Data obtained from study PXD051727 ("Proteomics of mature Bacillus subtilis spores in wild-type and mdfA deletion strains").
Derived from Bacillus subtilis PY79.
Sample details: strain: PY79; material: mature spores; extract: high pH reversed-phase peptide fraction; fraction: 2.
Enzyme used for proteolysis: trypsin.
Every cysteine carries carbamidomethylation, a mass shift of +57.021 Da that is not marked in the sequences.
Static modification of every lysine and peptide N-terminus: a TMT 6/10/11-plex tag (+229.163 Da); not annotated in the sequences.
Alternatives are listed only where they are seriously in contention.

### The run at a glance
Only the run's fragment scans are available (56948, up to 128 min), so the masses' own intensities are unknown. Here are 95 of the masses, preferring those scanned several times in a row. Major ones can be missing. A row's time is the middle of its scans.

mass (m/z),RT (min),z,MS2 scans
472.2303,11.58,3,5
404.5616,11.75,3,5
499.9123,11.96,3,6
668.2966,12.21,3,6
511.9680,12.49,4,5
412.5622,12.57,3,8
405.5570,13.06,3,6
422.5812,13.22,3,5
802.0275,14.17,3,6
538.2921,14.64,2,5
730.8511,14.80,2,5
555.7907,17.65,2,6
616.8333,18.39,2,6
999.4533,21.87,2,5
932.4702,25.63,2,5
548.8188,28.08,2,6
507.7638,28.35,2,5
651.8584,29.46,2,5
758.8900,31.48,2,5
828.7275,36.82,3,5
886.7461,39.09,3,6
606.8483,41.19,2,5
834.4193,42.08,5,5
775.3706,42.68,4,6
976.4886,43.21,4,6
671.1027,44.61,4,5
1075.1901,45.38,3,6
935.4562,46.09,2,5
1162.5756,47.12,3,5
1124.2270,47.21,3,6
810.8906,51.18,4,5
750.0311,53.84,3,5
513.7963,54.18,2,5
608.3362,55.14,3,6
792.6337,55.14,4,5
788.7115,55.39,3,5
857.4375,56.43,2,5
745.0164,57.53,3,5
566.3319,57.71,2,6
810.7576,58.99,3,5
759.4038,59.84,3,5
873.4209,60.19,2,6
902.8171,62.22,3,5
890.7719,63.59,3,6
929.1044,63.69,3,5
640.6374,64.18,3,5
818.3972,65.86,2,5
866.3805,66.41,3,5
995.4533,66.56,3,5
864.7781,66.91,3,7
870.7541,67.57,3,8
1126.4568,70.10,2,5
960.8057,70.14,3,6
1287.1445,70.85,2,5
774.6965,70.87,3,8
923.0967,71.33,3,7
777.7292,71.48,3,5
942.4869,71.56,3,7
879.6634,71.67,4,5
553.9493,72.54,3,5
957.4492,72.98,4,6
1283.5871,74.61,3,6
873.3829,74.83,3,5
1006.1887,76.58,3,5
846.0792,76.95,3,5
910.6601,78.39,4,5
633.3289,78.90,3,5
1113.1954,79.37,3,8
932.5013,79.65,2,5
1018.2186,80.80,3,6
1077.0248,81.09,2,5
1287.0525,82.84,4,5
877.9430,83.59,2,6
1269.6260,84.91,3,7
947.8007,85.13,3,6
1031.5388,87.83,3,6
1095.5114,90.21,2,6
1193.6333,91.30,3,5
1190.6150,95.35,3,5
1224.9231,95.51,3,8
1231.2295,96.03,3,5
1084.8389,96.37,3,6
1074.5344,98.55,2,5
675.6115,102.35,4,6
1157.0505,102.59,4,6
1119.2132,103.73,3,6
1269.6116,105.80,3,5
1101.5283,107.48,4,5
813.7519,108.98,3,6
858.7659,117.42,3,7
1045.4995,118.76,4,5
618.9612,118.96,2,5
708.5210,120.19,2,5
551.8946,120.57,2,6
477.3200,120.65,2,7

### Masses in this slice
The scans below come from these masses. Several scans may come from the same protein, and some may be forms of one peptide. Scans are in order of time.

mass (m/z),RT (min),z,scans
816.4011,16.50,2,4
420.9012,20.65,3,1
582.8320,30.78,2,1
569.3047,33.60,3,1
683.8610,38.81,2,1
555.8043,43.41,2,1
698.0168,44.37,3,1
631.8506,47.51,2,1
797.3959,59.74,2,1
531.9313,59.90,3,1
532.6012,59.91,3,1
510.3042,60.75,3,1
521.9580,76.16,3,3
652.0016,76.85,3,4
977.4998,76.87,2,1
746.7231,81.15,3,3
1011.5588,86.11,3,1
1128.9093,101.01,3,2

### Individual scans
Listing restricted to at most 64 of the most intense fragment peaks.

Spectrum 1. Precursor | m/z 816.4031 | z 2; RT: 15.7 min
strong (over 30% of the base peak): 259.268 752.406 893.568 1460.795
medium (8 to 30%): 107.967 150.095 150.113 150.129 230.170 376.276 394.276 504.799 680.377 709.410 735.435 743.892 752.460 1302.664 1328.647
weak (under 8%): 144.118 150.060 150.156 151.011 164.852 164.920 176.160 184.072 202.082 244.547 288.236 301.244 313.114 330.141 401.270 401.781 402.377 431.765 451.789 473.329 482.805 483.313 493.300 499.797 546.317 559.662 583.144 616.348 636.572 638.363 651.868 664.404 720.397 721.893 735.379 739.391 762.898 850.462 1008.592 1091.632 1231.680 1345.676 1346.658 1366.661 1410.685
Plausible peptides: unassigned

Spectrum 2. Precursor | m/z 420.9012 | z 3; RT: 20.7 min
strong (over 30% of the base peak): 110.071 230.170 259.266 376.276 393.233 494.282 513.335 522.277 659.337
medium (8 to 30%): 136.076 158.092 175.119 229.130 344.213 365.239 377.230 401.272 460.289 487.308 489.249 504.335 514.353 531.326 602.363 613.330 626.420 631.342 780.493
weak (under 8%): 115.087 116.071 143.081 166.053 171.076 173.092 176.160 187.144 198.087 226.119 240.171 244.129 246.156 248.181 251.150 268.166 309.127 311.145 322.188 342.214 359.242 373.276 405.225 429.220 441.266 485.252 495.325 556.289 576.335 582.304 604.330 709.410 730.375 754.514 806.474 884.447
Plausible peptides:
#1 YEHAATIAR (confidence 0.99)
Source protein: Beta-xylosidase (xynB, P94489)
Explained peaks: y1 (175.119), y2 (246.156), y3 (359.242), y4 (460.289), y5 (531.326), y6 (602.363), b1 (393.233), b2 (522.277), b3 (659.337), b4 (730.375), y1-NH3 (158.092), y2-NH3 (229.130), y3-NH3 (342.214), b6-H2O (884.447), a1 (365.239), a2 (494.282), a3 (631.342), int. AA-CO (115.087), int. AA (143.081), int. AT (173.092), int. AAT-H2O (226.119), int. AAT (244.129), immonium H (110.071), immonium Y (136.076), intact tag (230.170)

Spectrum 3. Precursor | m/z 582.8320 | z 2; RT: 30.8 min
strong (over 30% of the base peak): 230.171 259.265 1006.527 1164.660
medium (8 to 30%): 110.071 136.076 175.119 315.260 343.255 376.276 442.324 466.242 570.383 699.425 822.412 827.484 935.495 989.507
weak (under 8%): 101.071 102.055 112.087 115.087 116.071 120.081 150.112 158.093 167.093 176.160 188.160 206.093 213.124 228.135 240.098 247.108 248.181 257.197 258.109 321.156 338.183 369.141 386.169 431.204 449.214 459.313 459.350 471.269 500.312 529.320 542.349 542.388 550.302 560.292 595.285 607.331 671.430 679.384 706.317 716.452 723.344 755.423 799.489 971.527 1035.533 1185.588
Plausible peptides:
#1 IVQEQYR (confidence 0.99)
Source protein: Ribosome-associated protein quality control protein P2 (rqcP2, P71020)
Explained peaks: y1 (175.119), y2 (338.183), y3 (466.242), y4 (595.285), y5 (723.344), y6 (822.412), b1 (343.255), b2 (442.324), b3 (570.383), b4 (699.425), b5 (827.484), y1-NH3 (158.093), y2-NH3 (321.156), y3-NH3 (449.214), y5-NH3 (706.317), a1 (315.260), a3 (542.388), a4 (671.430), a5 (799.489), precursor (1164.660), int. QEQ (386.169), immonium Q (101.071), immonium E (102.055), immonium R-NH3 (112.087), immonium Y (136.076), intact tag (230.171)

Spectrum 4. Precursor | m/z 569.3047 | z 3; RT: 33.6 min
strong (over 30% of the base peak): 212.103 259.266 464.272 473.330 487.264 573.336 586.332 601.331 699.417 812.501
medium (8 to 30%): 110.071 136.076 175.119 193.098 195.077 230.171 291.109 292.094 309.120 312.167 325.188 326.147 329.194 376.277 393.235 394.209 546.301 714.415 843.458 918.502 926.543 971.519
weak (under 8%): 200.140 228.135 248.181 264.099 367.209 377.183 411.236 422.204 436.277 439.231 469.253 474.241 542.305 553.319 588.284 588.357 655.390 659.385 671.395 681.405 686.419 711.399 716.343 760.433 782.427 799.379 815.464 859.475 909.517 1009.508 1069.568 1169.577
Plausible peptides:
#1 YAHLEQM[Oxidation]DPK (confidence 0.99)
Source protein: Uncharacterized protein YpgR (ypgR, P54169)
Explained peaks: y1 (376.277), y2 (473.330), y3 (588.357), b1 (393.235), b2 (464.272), b3 (601.331), b4 (714.415), b5 (843.458), b6 (971.519), y4-CH4SO (671.395), b8-CH4SO (1169.577), a2 (436.277), a3 (573.336), a4 (686.419), a5 (815.464), immonium H (110.071), immonium Y (136.076), intact tag (230.171)

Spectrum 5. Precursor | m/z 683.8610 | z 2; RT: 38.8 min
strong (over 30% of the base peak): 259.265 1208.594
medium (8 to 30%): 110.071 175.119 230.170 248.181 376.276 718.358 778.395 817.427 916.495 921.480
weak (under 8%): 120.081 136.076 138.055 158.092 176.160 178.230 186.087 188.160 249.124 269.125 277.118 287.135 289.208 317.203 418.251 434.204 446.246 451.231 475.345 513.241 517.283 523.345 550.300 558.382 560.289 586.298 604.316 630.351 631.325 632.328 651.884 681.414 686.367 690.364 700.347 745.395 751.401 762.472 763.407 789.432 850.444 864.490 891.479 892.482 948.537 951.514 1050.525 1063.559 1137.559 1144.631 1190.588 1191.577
Plausible peptides:
#1 SEASNVVFER (confidence 0.99)
Source protein: Uncharacterized protein YpgR (ypgR, P54169)
Explained peaks: y1 (175.119), y3 (451.231), y4 (550.300), y6 (763.407), y7 (850.444), y8 (921.480), y9 (1050.525), b1 (317.203), b2 (446.246), b3 (517.283), b4 (604.316), b5 (718.358), b6 (817.427), b7 (916.495), b8 (1063.559), y1-NH3 (158.092), y2-NH3 (287.135), y3-NH3 (434.204), y6-H2O (745.395), b5-H2O (700.347), a1 (289.208), a2 (418.251), a5 (690.364), a6 (789.432), immonium F (120.081), intact tag (230.170)

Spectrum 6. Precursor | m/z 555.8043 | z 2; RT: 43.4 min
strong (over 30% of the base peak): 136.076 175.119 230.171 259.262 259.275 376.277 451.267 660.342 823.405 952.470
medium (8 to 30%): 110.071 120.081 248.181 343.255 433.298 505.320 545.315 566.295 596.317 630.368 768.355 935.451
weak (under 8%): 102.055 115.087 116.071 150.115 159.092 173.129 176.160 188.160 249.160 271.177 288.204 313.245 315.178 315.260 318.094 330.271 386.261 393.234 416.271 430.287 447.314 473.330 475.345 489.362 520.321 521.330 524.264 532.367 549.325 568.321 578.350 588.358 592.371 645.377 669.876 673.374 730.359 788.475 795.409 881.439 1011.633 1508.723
Plausible peptides:
#1 LSDDYIR (confidence 0.99)
Source protein: Beta-xylosidase (xynB, P94489)
Explained peaks: y1 (175.119), y2 (288.204), y3 (451.267), y4 (566.295), y6 (768.355), b1 (343.255), b2 (430.287), b3 (545.315), b4 (660.342), b5 (823.405), y2-NH3 (271.177), a1 (315.260), a5 (795.409), int. SDD (318.094), immonium Y (136.076), intact tag (230.171)

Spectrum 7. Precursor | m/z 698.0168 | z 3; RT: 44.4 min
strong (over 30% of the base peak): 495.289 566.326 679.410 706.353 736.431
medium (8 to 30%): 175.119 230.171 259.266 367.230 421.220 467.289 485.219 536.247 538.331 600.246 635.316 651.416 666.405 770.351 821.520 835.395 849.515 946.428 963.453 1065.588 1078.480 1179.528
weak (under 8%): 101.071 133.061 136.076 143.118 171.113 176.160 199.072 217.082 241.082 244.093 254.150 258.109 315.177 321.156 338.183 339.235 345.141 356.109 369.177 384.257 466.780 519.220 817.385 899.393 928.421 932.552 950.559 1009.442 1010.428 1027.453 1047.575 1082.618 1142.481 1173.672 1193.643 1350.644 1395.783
Plausible peptides:
#1 HQALGLTDQEAVDM[Oxidation]YR (confidence 0.99)
Source protein: 2-oxoisovalerate dehydrogenase subunit alpha (bfmBAA, P37940)
Explained peaks: y1 (175.119), y2 (338.183), y3 (485.219), y4 (600.246), y6 (770.351), y7 (899.393), y8 (1027.453), y9 (1142.481), b1 (367.230), b2 (495.289), b3 (566.326), b4 (679.410), b5 (736.431), b6 (849.515), b7 (950.559), b8 (1065.588), b9 (1193.643), y2-NH3 (321.156), y3-CH4SO (421.220), y4-CH4SO (536.247), y5-CH4SO (635.316), y6-CH4SO (706.353), y7-CH4SO (835.395), y8-CH4SO (963.453), y8-H2O (1009.442), y8-NH3 (1010.428), y9-CH4SO (1078.480), y10-CH4SO (1179.528), b7-H2O (932.552), b7-H2O(2+) (466.780), b8-H2O (1047.575), a1 (339.235), a2 (467.289), a3 (538.331), a4 (651.416), a6 (821.520), int. LG-CO (143.118), int. LG (171.113), int. TD-H2O (199.072), int. TD (217.082), int. DQ (244.093), int. QE (258.109), int. TDQ (345.141), immonium Q (101.071), immonium Y (136.076), intact tag (230.171)

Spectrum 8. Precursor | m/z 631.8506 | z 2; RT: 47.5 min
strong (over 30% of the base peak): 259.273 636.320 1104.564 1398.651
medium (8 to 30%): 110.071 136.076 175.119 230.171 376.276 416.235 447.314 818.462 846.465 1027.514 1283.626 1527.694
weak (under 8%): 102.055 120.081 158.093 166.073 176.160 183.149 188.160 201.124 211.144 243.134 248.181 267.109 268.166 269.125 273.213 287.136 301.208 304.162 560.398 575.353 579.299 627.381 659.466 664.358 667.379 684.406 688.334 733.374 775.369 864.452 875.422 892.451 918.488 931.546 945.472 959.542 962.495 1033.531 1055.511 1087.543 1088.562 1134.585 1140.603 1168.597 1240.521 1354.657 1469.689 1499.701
Plausible peptides:
#1 ADYGPLIER (confidence 0.99)
Source protein: L-threonine dehydratase biosynthetic IlvA (ilvA, P37946)
Explained peaks: y1 (175.119), y2 (304.162), y5 (627.381), y6 (684.406), y8 (962.495), b1 (301.208), b2 (416.235), b3 (579.299), b4 (636.320), b5 (733.374), b6 (846.465), b7 (959.542), y1-NH3 (158.093), y2-NH3 (287.136), y6-NH3 (667.379), y8-NH3 (945.472), a1 (273.213), a6 (818.462), a7 (931.546), int. GPL (268.166), immonium E (102.055), immonium Y (136.076), intact tag (230.171)

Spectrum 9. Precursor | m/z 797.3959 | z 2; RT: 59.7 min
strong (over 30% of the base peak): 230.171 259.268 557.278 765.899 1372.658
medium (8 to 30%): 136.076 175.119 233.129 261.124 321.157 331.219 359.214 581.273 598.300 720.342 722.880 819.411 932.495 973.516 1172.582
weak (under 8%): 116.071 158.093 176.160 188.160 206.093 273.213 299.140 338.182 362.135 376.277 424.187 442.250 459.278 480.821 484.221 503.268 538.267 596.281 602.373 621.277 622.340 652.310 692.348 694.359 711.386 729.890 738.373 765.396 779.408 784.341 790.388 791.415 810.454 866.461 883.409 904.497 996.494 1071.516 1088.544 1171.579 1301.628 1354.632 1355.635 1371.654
Plausible peptides:
#1 EM[Oxidation]DYVLPYYR (confidence 0.99)
Source protein: 2-oxoisovalerate dehydrogenase subunit alpha (bfmBAA, P37940)
Explained peaks: y1 (175.119), y2 (338.182), y4 (598.300), y5 (711.386), y6 (810.454), y7 (973.516), y8 (1088.544), b1 (359.214), b3 (621.277), b4 (784.341), b5 (883.409), b6 (996.494), y1-NH3 (158.093), y2-NH3 (321.157), y3-NH3 (484.221), y4-NH3 (581.273), y5-NH3 (694.359), y8-NH3 (1071.516), y9-CH4SO (1171.579), b2-CH4SO (442.250), b3-CH4SO (557.278), b4-CH4SO (720.342), b5-CH4SO (819.411), b6-CH4SO (932.495), a1 (331.219), precursor-CH4SO(2+) (765.396), int. PYY (424.187), immonium Y (136.076), intact tag (230.171)

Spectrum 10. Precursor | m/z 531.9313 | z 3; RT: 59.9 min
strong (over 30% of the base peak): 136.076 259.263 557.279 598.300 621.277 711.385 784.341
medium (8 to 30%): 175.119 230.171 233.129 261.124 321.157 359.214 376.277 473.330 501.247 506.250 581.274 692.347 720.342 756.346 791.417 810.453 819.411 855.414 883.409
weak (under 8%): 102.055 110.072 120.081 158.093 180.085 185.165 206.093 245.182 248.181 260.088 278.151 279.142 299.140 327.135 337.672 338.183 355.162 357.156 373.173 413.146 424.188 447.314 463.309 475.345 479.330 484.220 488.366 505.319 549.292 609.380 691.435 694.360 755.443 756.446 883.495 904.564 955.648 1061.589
Same neutral mass as scan 9, at another charge and at about the same time. Recurring here: that scan's b3, b4, b5, y1, y2, y4, y5 and y6.
Plausible peptides:
#1 EM[Oxidation]DYVLPYYR (confidence 0.99)
Source protein: 2-oxoisovalerate dehydrogenase subunit alpha (bfmBAA, P37940)
Explained peaks: y1 (175.119), y2 (338.183), y3 (501.247), y4 (598.300), y5 (711.385), y6 (810.453), b1 (359.214), b2 (506.250), b3 (621.277), b4 (784.341), b5 (883.409), y1-NH3 (158.093), y2-NH3 (321.157), y3-NH3 (484.220), y4-NH3 (581.274), y5-NH3 (694.360), b3-CH4SO (557.279), b4-CH4SO (720.342), b5-CH4SO (819.411), a4 (756.346), a5 (855.414), int. PY-CO (233.129), int. PY (261.124), int. YY-CO (299.140), int. YY (327.135), int. PYY (424.188), immonium E (102.055), immonium Y (136.076), intact tag (230.171)

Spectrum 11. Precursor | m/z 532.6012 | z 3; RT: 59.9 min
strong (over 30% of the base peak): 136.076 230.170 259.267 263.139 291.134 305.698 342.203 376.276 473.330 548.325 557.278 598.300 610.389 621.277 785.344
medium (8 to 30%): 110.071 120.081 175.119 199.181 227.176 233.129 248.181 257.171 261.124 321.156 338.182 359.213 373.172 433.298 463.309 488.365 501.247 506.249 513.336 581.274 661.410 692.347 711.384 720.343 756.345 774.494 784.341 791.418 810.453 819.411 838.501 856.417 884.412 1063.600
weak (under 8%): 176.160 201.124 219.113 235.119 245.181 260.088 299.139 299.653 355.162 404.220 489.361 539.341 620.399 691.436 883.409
Plausible peptides:
#1 EM[Oxidation]DYVLPYYR isolated at M+2 (confidence 0.99)
Source protein: 2-oxoisovalerate dehydrogenase subunit alpha (bfmBAA, P37940)
Explained peaks: y1 (175.119), y2 (338.182), y3 (501.247), y4 (598.300), y4(2+) (299.653), y5 (711.384), y6 (810.453), b1 (359.213), b2 (506.249), b3 (621.277), b4 (784.341), b5 (883.409), y2-NH3 (321.156), y4-NH3 (581.274), b3-CH4SO (557.278), b4-CH4SO (720.343), b5-CH4SO (819.411), a4 (756.345), immonium Y (136.076), intact tag (230.170), b4 isotope (785.344), b5 isotope (884.412)

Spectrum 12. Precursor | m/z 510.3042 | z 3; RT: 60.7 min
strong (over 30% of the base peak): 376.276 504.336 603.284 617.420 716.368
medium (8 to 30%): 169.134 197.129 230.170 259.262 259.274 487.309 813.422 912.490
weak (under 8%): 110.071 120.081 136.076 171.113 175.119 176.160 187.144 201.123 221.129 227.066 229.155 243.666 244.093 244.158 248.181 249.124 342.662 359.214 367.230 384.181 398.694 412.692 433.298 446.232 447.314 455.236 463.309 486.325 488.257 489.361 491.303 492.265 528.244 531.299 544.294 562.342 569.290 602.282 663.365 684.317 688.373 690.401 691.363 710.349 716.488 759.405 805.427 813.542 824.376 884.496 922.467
Plausible peptides:
#1 EEDIPVLQK (confidence 0.99)
Source protein: Uncharacterized protein YpgR (ypgR, P54169)
Explained peaks: y1 (376.276), y2 (504.336), y3 (617.420), y4 (716.488), y5 (813.542), b1 (359.214), b2 (488.257), b3 (603.284), b4 (716.368), b5 (813.422), b6 (912.490), y2-H2O (486.325), y2-NH3 (487.309), y2-NH3(2+) (244.158), a4 (688.373), a6 (884.496), int. PV-CO (169.134), int. PV (197.129), intact tag (230.170)

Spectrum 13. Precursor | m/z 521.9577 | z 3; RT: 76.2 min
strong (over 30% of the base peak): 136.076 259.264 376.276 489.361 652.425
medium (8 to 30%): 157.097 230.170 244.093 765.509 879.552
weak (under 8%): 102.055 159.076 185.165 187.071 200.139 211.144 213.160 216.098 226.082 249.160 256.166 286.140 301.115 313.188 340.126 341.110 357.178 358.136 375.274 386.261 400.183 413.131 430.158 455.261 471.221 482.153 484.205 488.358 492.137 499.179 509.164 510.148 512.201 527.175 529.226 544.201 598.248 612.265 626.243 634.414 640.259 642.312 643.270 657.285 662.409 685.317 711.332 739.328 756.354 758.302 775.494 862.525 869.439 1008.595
Plausible peptides:
#1 YECNIYLK isolated at M+3 (confidence 0.98)
Source protein: L-threonine dehydratase biosynthetic IlvA (ilvA, P37946)
Explained peaks: y1 (376.276), y2 (489.361), y3 (652.425), y4 (765.509), y5 (879.552), y3-H2O (634.414), y5-NH3 (862.525), immonium E (102.055), immonium Y (136.076), intact tag (230.170)

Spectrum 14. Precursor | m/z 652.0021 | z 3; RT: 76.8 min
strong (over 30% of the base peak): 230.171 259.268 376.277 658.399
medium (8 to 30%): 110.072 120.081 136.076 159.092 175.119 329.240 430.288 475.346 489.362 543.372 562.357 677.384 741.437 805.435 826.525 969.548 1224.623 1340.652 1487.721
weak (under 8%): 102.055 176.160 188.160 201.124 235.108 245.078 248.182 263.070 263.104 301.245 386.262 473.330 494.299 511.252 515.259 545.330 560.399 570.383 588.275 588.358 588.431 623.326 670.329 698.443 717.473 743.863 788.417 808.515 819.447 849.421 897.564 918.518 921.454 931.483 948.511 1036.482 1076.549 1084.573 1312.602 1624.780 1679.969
Plausible peptides:
#1 VTLDM[Oxidation]LDDEDWK (confidence 0.99)
Source protein: Uncharacterized protein YpgR (ypgR, P54169)
Explained peaks: y1 (376.277), y2 (562.357), y3 (677.384), y5 (921.454), y6 (1036.482), b1 (329.240), b2 (430.288), b3 (543.372), b4 (658.399), b5 (805.435), b6 (918.518), y2-NH3 (545.330), y4-H2O (788.417), b5-CH4SO (741.437), b7-CH4SO (969.548), b8-CH4SO (1084.573), a1 (301.245), immonium E (102.055), immonium W (159.092), intact tag (230.171)

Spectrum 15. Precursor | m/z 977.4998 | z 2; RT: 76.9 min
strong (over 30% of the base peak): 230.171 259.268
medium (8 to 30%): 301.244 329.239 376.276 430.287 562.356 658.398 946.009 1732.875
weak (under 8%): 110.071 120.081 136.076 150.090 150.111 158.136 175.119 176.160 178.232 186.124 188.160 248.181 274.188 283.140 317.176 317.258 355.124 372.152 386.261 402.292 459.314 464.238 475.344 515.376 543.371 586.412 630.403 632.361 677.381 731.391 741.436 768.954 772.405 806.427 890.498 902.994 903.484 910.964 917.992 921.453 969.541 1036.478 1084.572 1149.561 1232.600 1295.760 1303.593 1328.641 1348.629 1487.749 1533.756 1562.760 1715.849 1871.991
Same neutral mass as scan 14, in a different charge state and at about the same time. Recurring here: scan 14's b2, b3, b4, y1, y2, y3, y5 and y6.
Plausible peptides:
#1 VTLDM[Oxidation]LDDEDWK (confidence 0.99)
Source protein: Uncharacterized protein YpgR (ypgR, P54169)
Explained peaks: y1 (376.276), y2 (562.356), y3 (677.381), y4 (806.427), y5 (921.453), y6 (1036.478), y7 (1149.561), b1 (329.239), b2 (430.287), b3 (543.371), b4 (658.398), y8-CH4SO (1232.600), b5-CH4SO (741.436), b7-CH4SO (969.541), b8-CH4SO (1084.572), b10-CH4SO (1328.641), a1 (301.244), a2 (402.292), a3 (515.376), a4 (630.403), intact tag (230.171)

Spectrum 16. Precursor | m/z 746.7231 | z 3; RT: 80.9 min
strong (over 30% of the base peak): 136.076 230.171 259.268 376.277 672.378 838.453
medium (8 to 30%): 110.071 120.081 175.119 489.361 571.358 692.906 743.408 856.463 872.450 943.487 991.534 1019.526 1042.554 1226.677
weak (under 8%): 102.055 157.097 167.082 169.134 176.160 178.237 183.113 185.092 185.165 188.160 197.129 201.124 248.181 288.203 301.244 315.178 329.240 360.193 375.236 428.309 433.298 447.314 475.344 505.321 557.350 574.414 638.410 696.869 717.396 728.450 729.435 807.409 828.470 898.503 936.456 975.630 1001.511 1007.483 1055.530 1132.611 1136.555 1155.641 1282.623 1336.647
Plausible peptides:
#1 VVEDPSYIVAEGDM[Oxidation]LSIR (confidence 0.99)
Source protein: Ribosome-associated protein quality control protein P2 (rqcP2, P71020)
Explained peaks: y1 (175.119), y2 (288.203), y3 (375.236), y7 (807.409), y9 (1007.483), b1 (329.240), b2 (428.309), b3 (557.350), b4 (672.378), b6 (856.463), b7 (1019.526), b8 (1132.611), y5-CH4SO (571.358), y7-CH4SO (743.408), y8-CH4SO (872.450), y9-CH4SO (943.487), y10-CH4SO (1042.554), y11-CH4SO (1155.641), b6-H2O (838.453), b7-H2O (1001.511), a1 (301.244), a6 (828.470), a7 (991.534), immonium E (102.055), immonium Y (136.076), intact tag (230.171)

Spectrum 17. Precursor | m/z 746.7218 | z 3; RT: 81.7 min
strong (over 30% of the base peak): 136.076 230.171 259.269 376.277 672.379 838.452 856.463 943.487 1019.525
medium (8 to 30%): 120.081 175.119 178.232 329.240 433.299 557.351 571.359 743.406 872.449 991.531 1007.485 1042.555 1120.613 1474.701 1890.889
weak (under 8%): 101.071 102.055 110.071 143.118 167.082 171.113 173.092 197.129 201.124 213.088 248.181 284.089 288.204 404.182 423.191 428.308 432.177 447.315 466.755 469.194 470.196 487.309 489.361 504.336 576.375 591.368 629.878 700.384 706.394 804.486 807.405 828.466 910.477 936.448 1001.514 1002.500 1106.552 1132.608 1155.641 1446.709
The same precursor as scan 16. Shared peaks include that scan's b4, b6, b7, b8, y1, y2, y7 and y9.
Plausible peptides:
#1 VVEDPSYIVAEGDM[Oxidation]LSIR (confidence 0.99)
Source protein: Ribosome-associated protein quality control protein P2 (rqcP2, P71020)
Explained peaks: y1 (175.119), y2 (288.204), y7 (807.405), y8 (936.448), y9 (1007.485), y10 (1106.552), b1 (329.240), b2 (428.308), b3 (557.351), b4 (672.379), b6 (856.463), b7 (1019.525), b8 (1132.608), y5-CH4SO (571.359), y7-CH4SO (743.406), y8-CH4SO (872.449), y9-CH4SO (943.487), y10-CH4SO (1042.555), y11-CH4SO (1155.641), b6-H2O (838.452), b7-H2O (1001.514), a6 (828.466), a7 (991.531), immonium E (102.055), immonium Y (136.076), intact tag (230.171)

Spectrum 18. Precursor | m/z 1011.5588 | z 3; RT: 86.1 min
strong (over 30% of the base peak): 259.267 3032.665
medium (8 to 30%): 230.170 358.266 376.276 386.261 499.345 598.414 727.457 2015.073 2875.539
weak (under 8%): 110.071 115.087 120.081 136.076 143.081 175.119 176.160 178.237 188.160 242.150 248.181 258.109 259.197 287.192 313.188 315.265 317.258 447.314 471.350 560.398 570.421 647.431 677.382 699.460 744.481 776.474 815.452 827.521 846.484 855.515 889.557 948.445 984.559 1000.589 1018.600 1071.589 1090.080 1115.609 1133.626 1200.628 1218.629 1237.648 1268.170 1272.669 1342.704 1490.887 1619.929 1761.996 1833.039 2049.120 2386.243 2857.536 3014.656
Plausible peptides:
#1 GVIVEQESEAAAEKDELESLAK (confidence 0.99)
Source protein: Uncharacterized protein YxkF (yxkF, P94359)
Explained peaks: y1 (376.276), y2 (447.314), y3 (560.398), y4 (647.431), y5 (776.474), y6 (889.557), y7 (1018.600), y8 (1133.626), y9 (1490.887), y10 (1619.929), y12 (1761.996), y13 (1833.039), y15 (2049.120), b1 (287.192), b2 (386.261), b3 (499.345), b4 (598.414), b5 (727.457), b6 (855.515), b7 (984.559), b8 (1071.589), b9 (1200.628), b11 (1342.704), b15 (2015.073), b18 (2386.243), y7-H2O (1000.589), y8-H2O (1115.609), a1 (259.197), a2 (358.266), a3 (471.350), a4 (570.421), a5 (699.460), a6 (827.521), precursor (3032.665), int. AA-CO (115.087), int. AA (143.081), int. EQ (258.109), intact tag (230.170)

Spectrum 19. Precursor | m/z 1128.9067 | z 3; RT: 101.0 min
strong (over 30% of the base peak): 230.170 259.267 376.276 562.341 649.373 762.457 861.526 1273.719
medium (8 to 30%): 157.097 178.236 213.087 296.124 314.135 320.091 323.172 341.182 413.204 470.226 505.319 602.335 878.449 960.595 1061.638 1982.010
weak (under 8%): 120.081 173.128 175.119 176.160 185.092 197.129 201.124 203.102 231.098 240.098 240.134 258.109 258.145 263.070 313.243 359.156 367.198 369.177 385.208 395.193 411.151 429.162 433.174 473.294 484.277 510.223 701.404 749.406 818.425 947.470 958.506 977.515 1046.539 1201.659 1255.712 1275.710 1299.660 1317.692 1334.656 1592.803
Plausible peptides: unassigned

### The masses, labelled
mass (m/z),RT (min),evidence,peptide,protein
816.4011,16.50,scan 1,unknown,-
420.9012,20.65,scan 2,YEHAATIAR,xynB
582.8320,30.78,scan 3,IVQEQYR,rqcP2
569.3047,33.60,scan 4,YAHLEQM[Oxidation]DPK,ypgR
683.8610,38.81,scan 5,SEASNVVFER,ypgR
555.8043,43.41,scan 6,LSDDYIR,xynB
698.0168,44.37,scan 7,HQALGLTDQEAVDM[Oxidation]YR,bfmBAA
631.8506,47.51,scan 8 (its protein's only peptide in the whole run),ADYGPLIER,ilvA (rests on one peptide)
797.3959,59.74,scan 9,EM[Oxidation]DYVLPYYR,bfmBAA
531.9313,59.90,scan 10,EM[Oxidation]DYVLPYYR,bfmBAA
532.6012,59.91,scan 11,EM[Oxidation]DYVLPYYR isolated at M+2,bfmBAA
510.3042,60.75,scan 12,EEDIPVLQK,ypgR
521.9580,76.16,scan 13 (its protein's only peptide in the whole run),YECNIYLK isolated at M+3,ilvA (rests on one peptide)
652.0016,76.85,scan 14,VTLDM[Oxidation]LDDEDWK,ypgR
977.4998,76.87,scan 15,VTLDM[Oxidation]LDDEDWK,ypgR
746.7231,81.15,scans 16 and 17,VVEDPSYIVAEGDM[Oxidation]LSIR,rqcP2
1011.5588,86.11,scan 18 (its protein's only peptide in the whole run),GVIVEQESEAAAEKDELESLAK,yxkF (rests on one peptide)
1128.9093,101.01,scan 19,unknown,-

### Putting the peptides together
- Scans 2 and 6: 2 peptides of Beta-xylosidase (xynB, P94489). These scans cover residues 208-216 and 493-499 of its 533 residues.
- Scans 3, 16 and 17: 2 peptides of Ribosome-associated protein quality control protein P2 (rqcP2, P71020). These scans cover residues 25-31 and 213-230 of its 257 residues.
- Scans 4, 5, 12, 14 and 15: 4 peptides of Uncharacterized protein YpgR (ypgR, P54169). These scans cover residues 144-153, 210-221 and 224-242 of its 377 residues.
- Scans 7, 9, 10 and 11: 2 peptides of 2-oxoisovalerate dehydrogenase subunit alpha (bfmBAA, P37940). These scans cover residues 6-21 and 65-74 of its 330 residues.
- Scans 8 and 13: 2 peptides of L-threonine dehydratase biosynthetic IlvA (ilvA, P37946). These scans cover residues 42-49 and 392-400 of its 422 residues.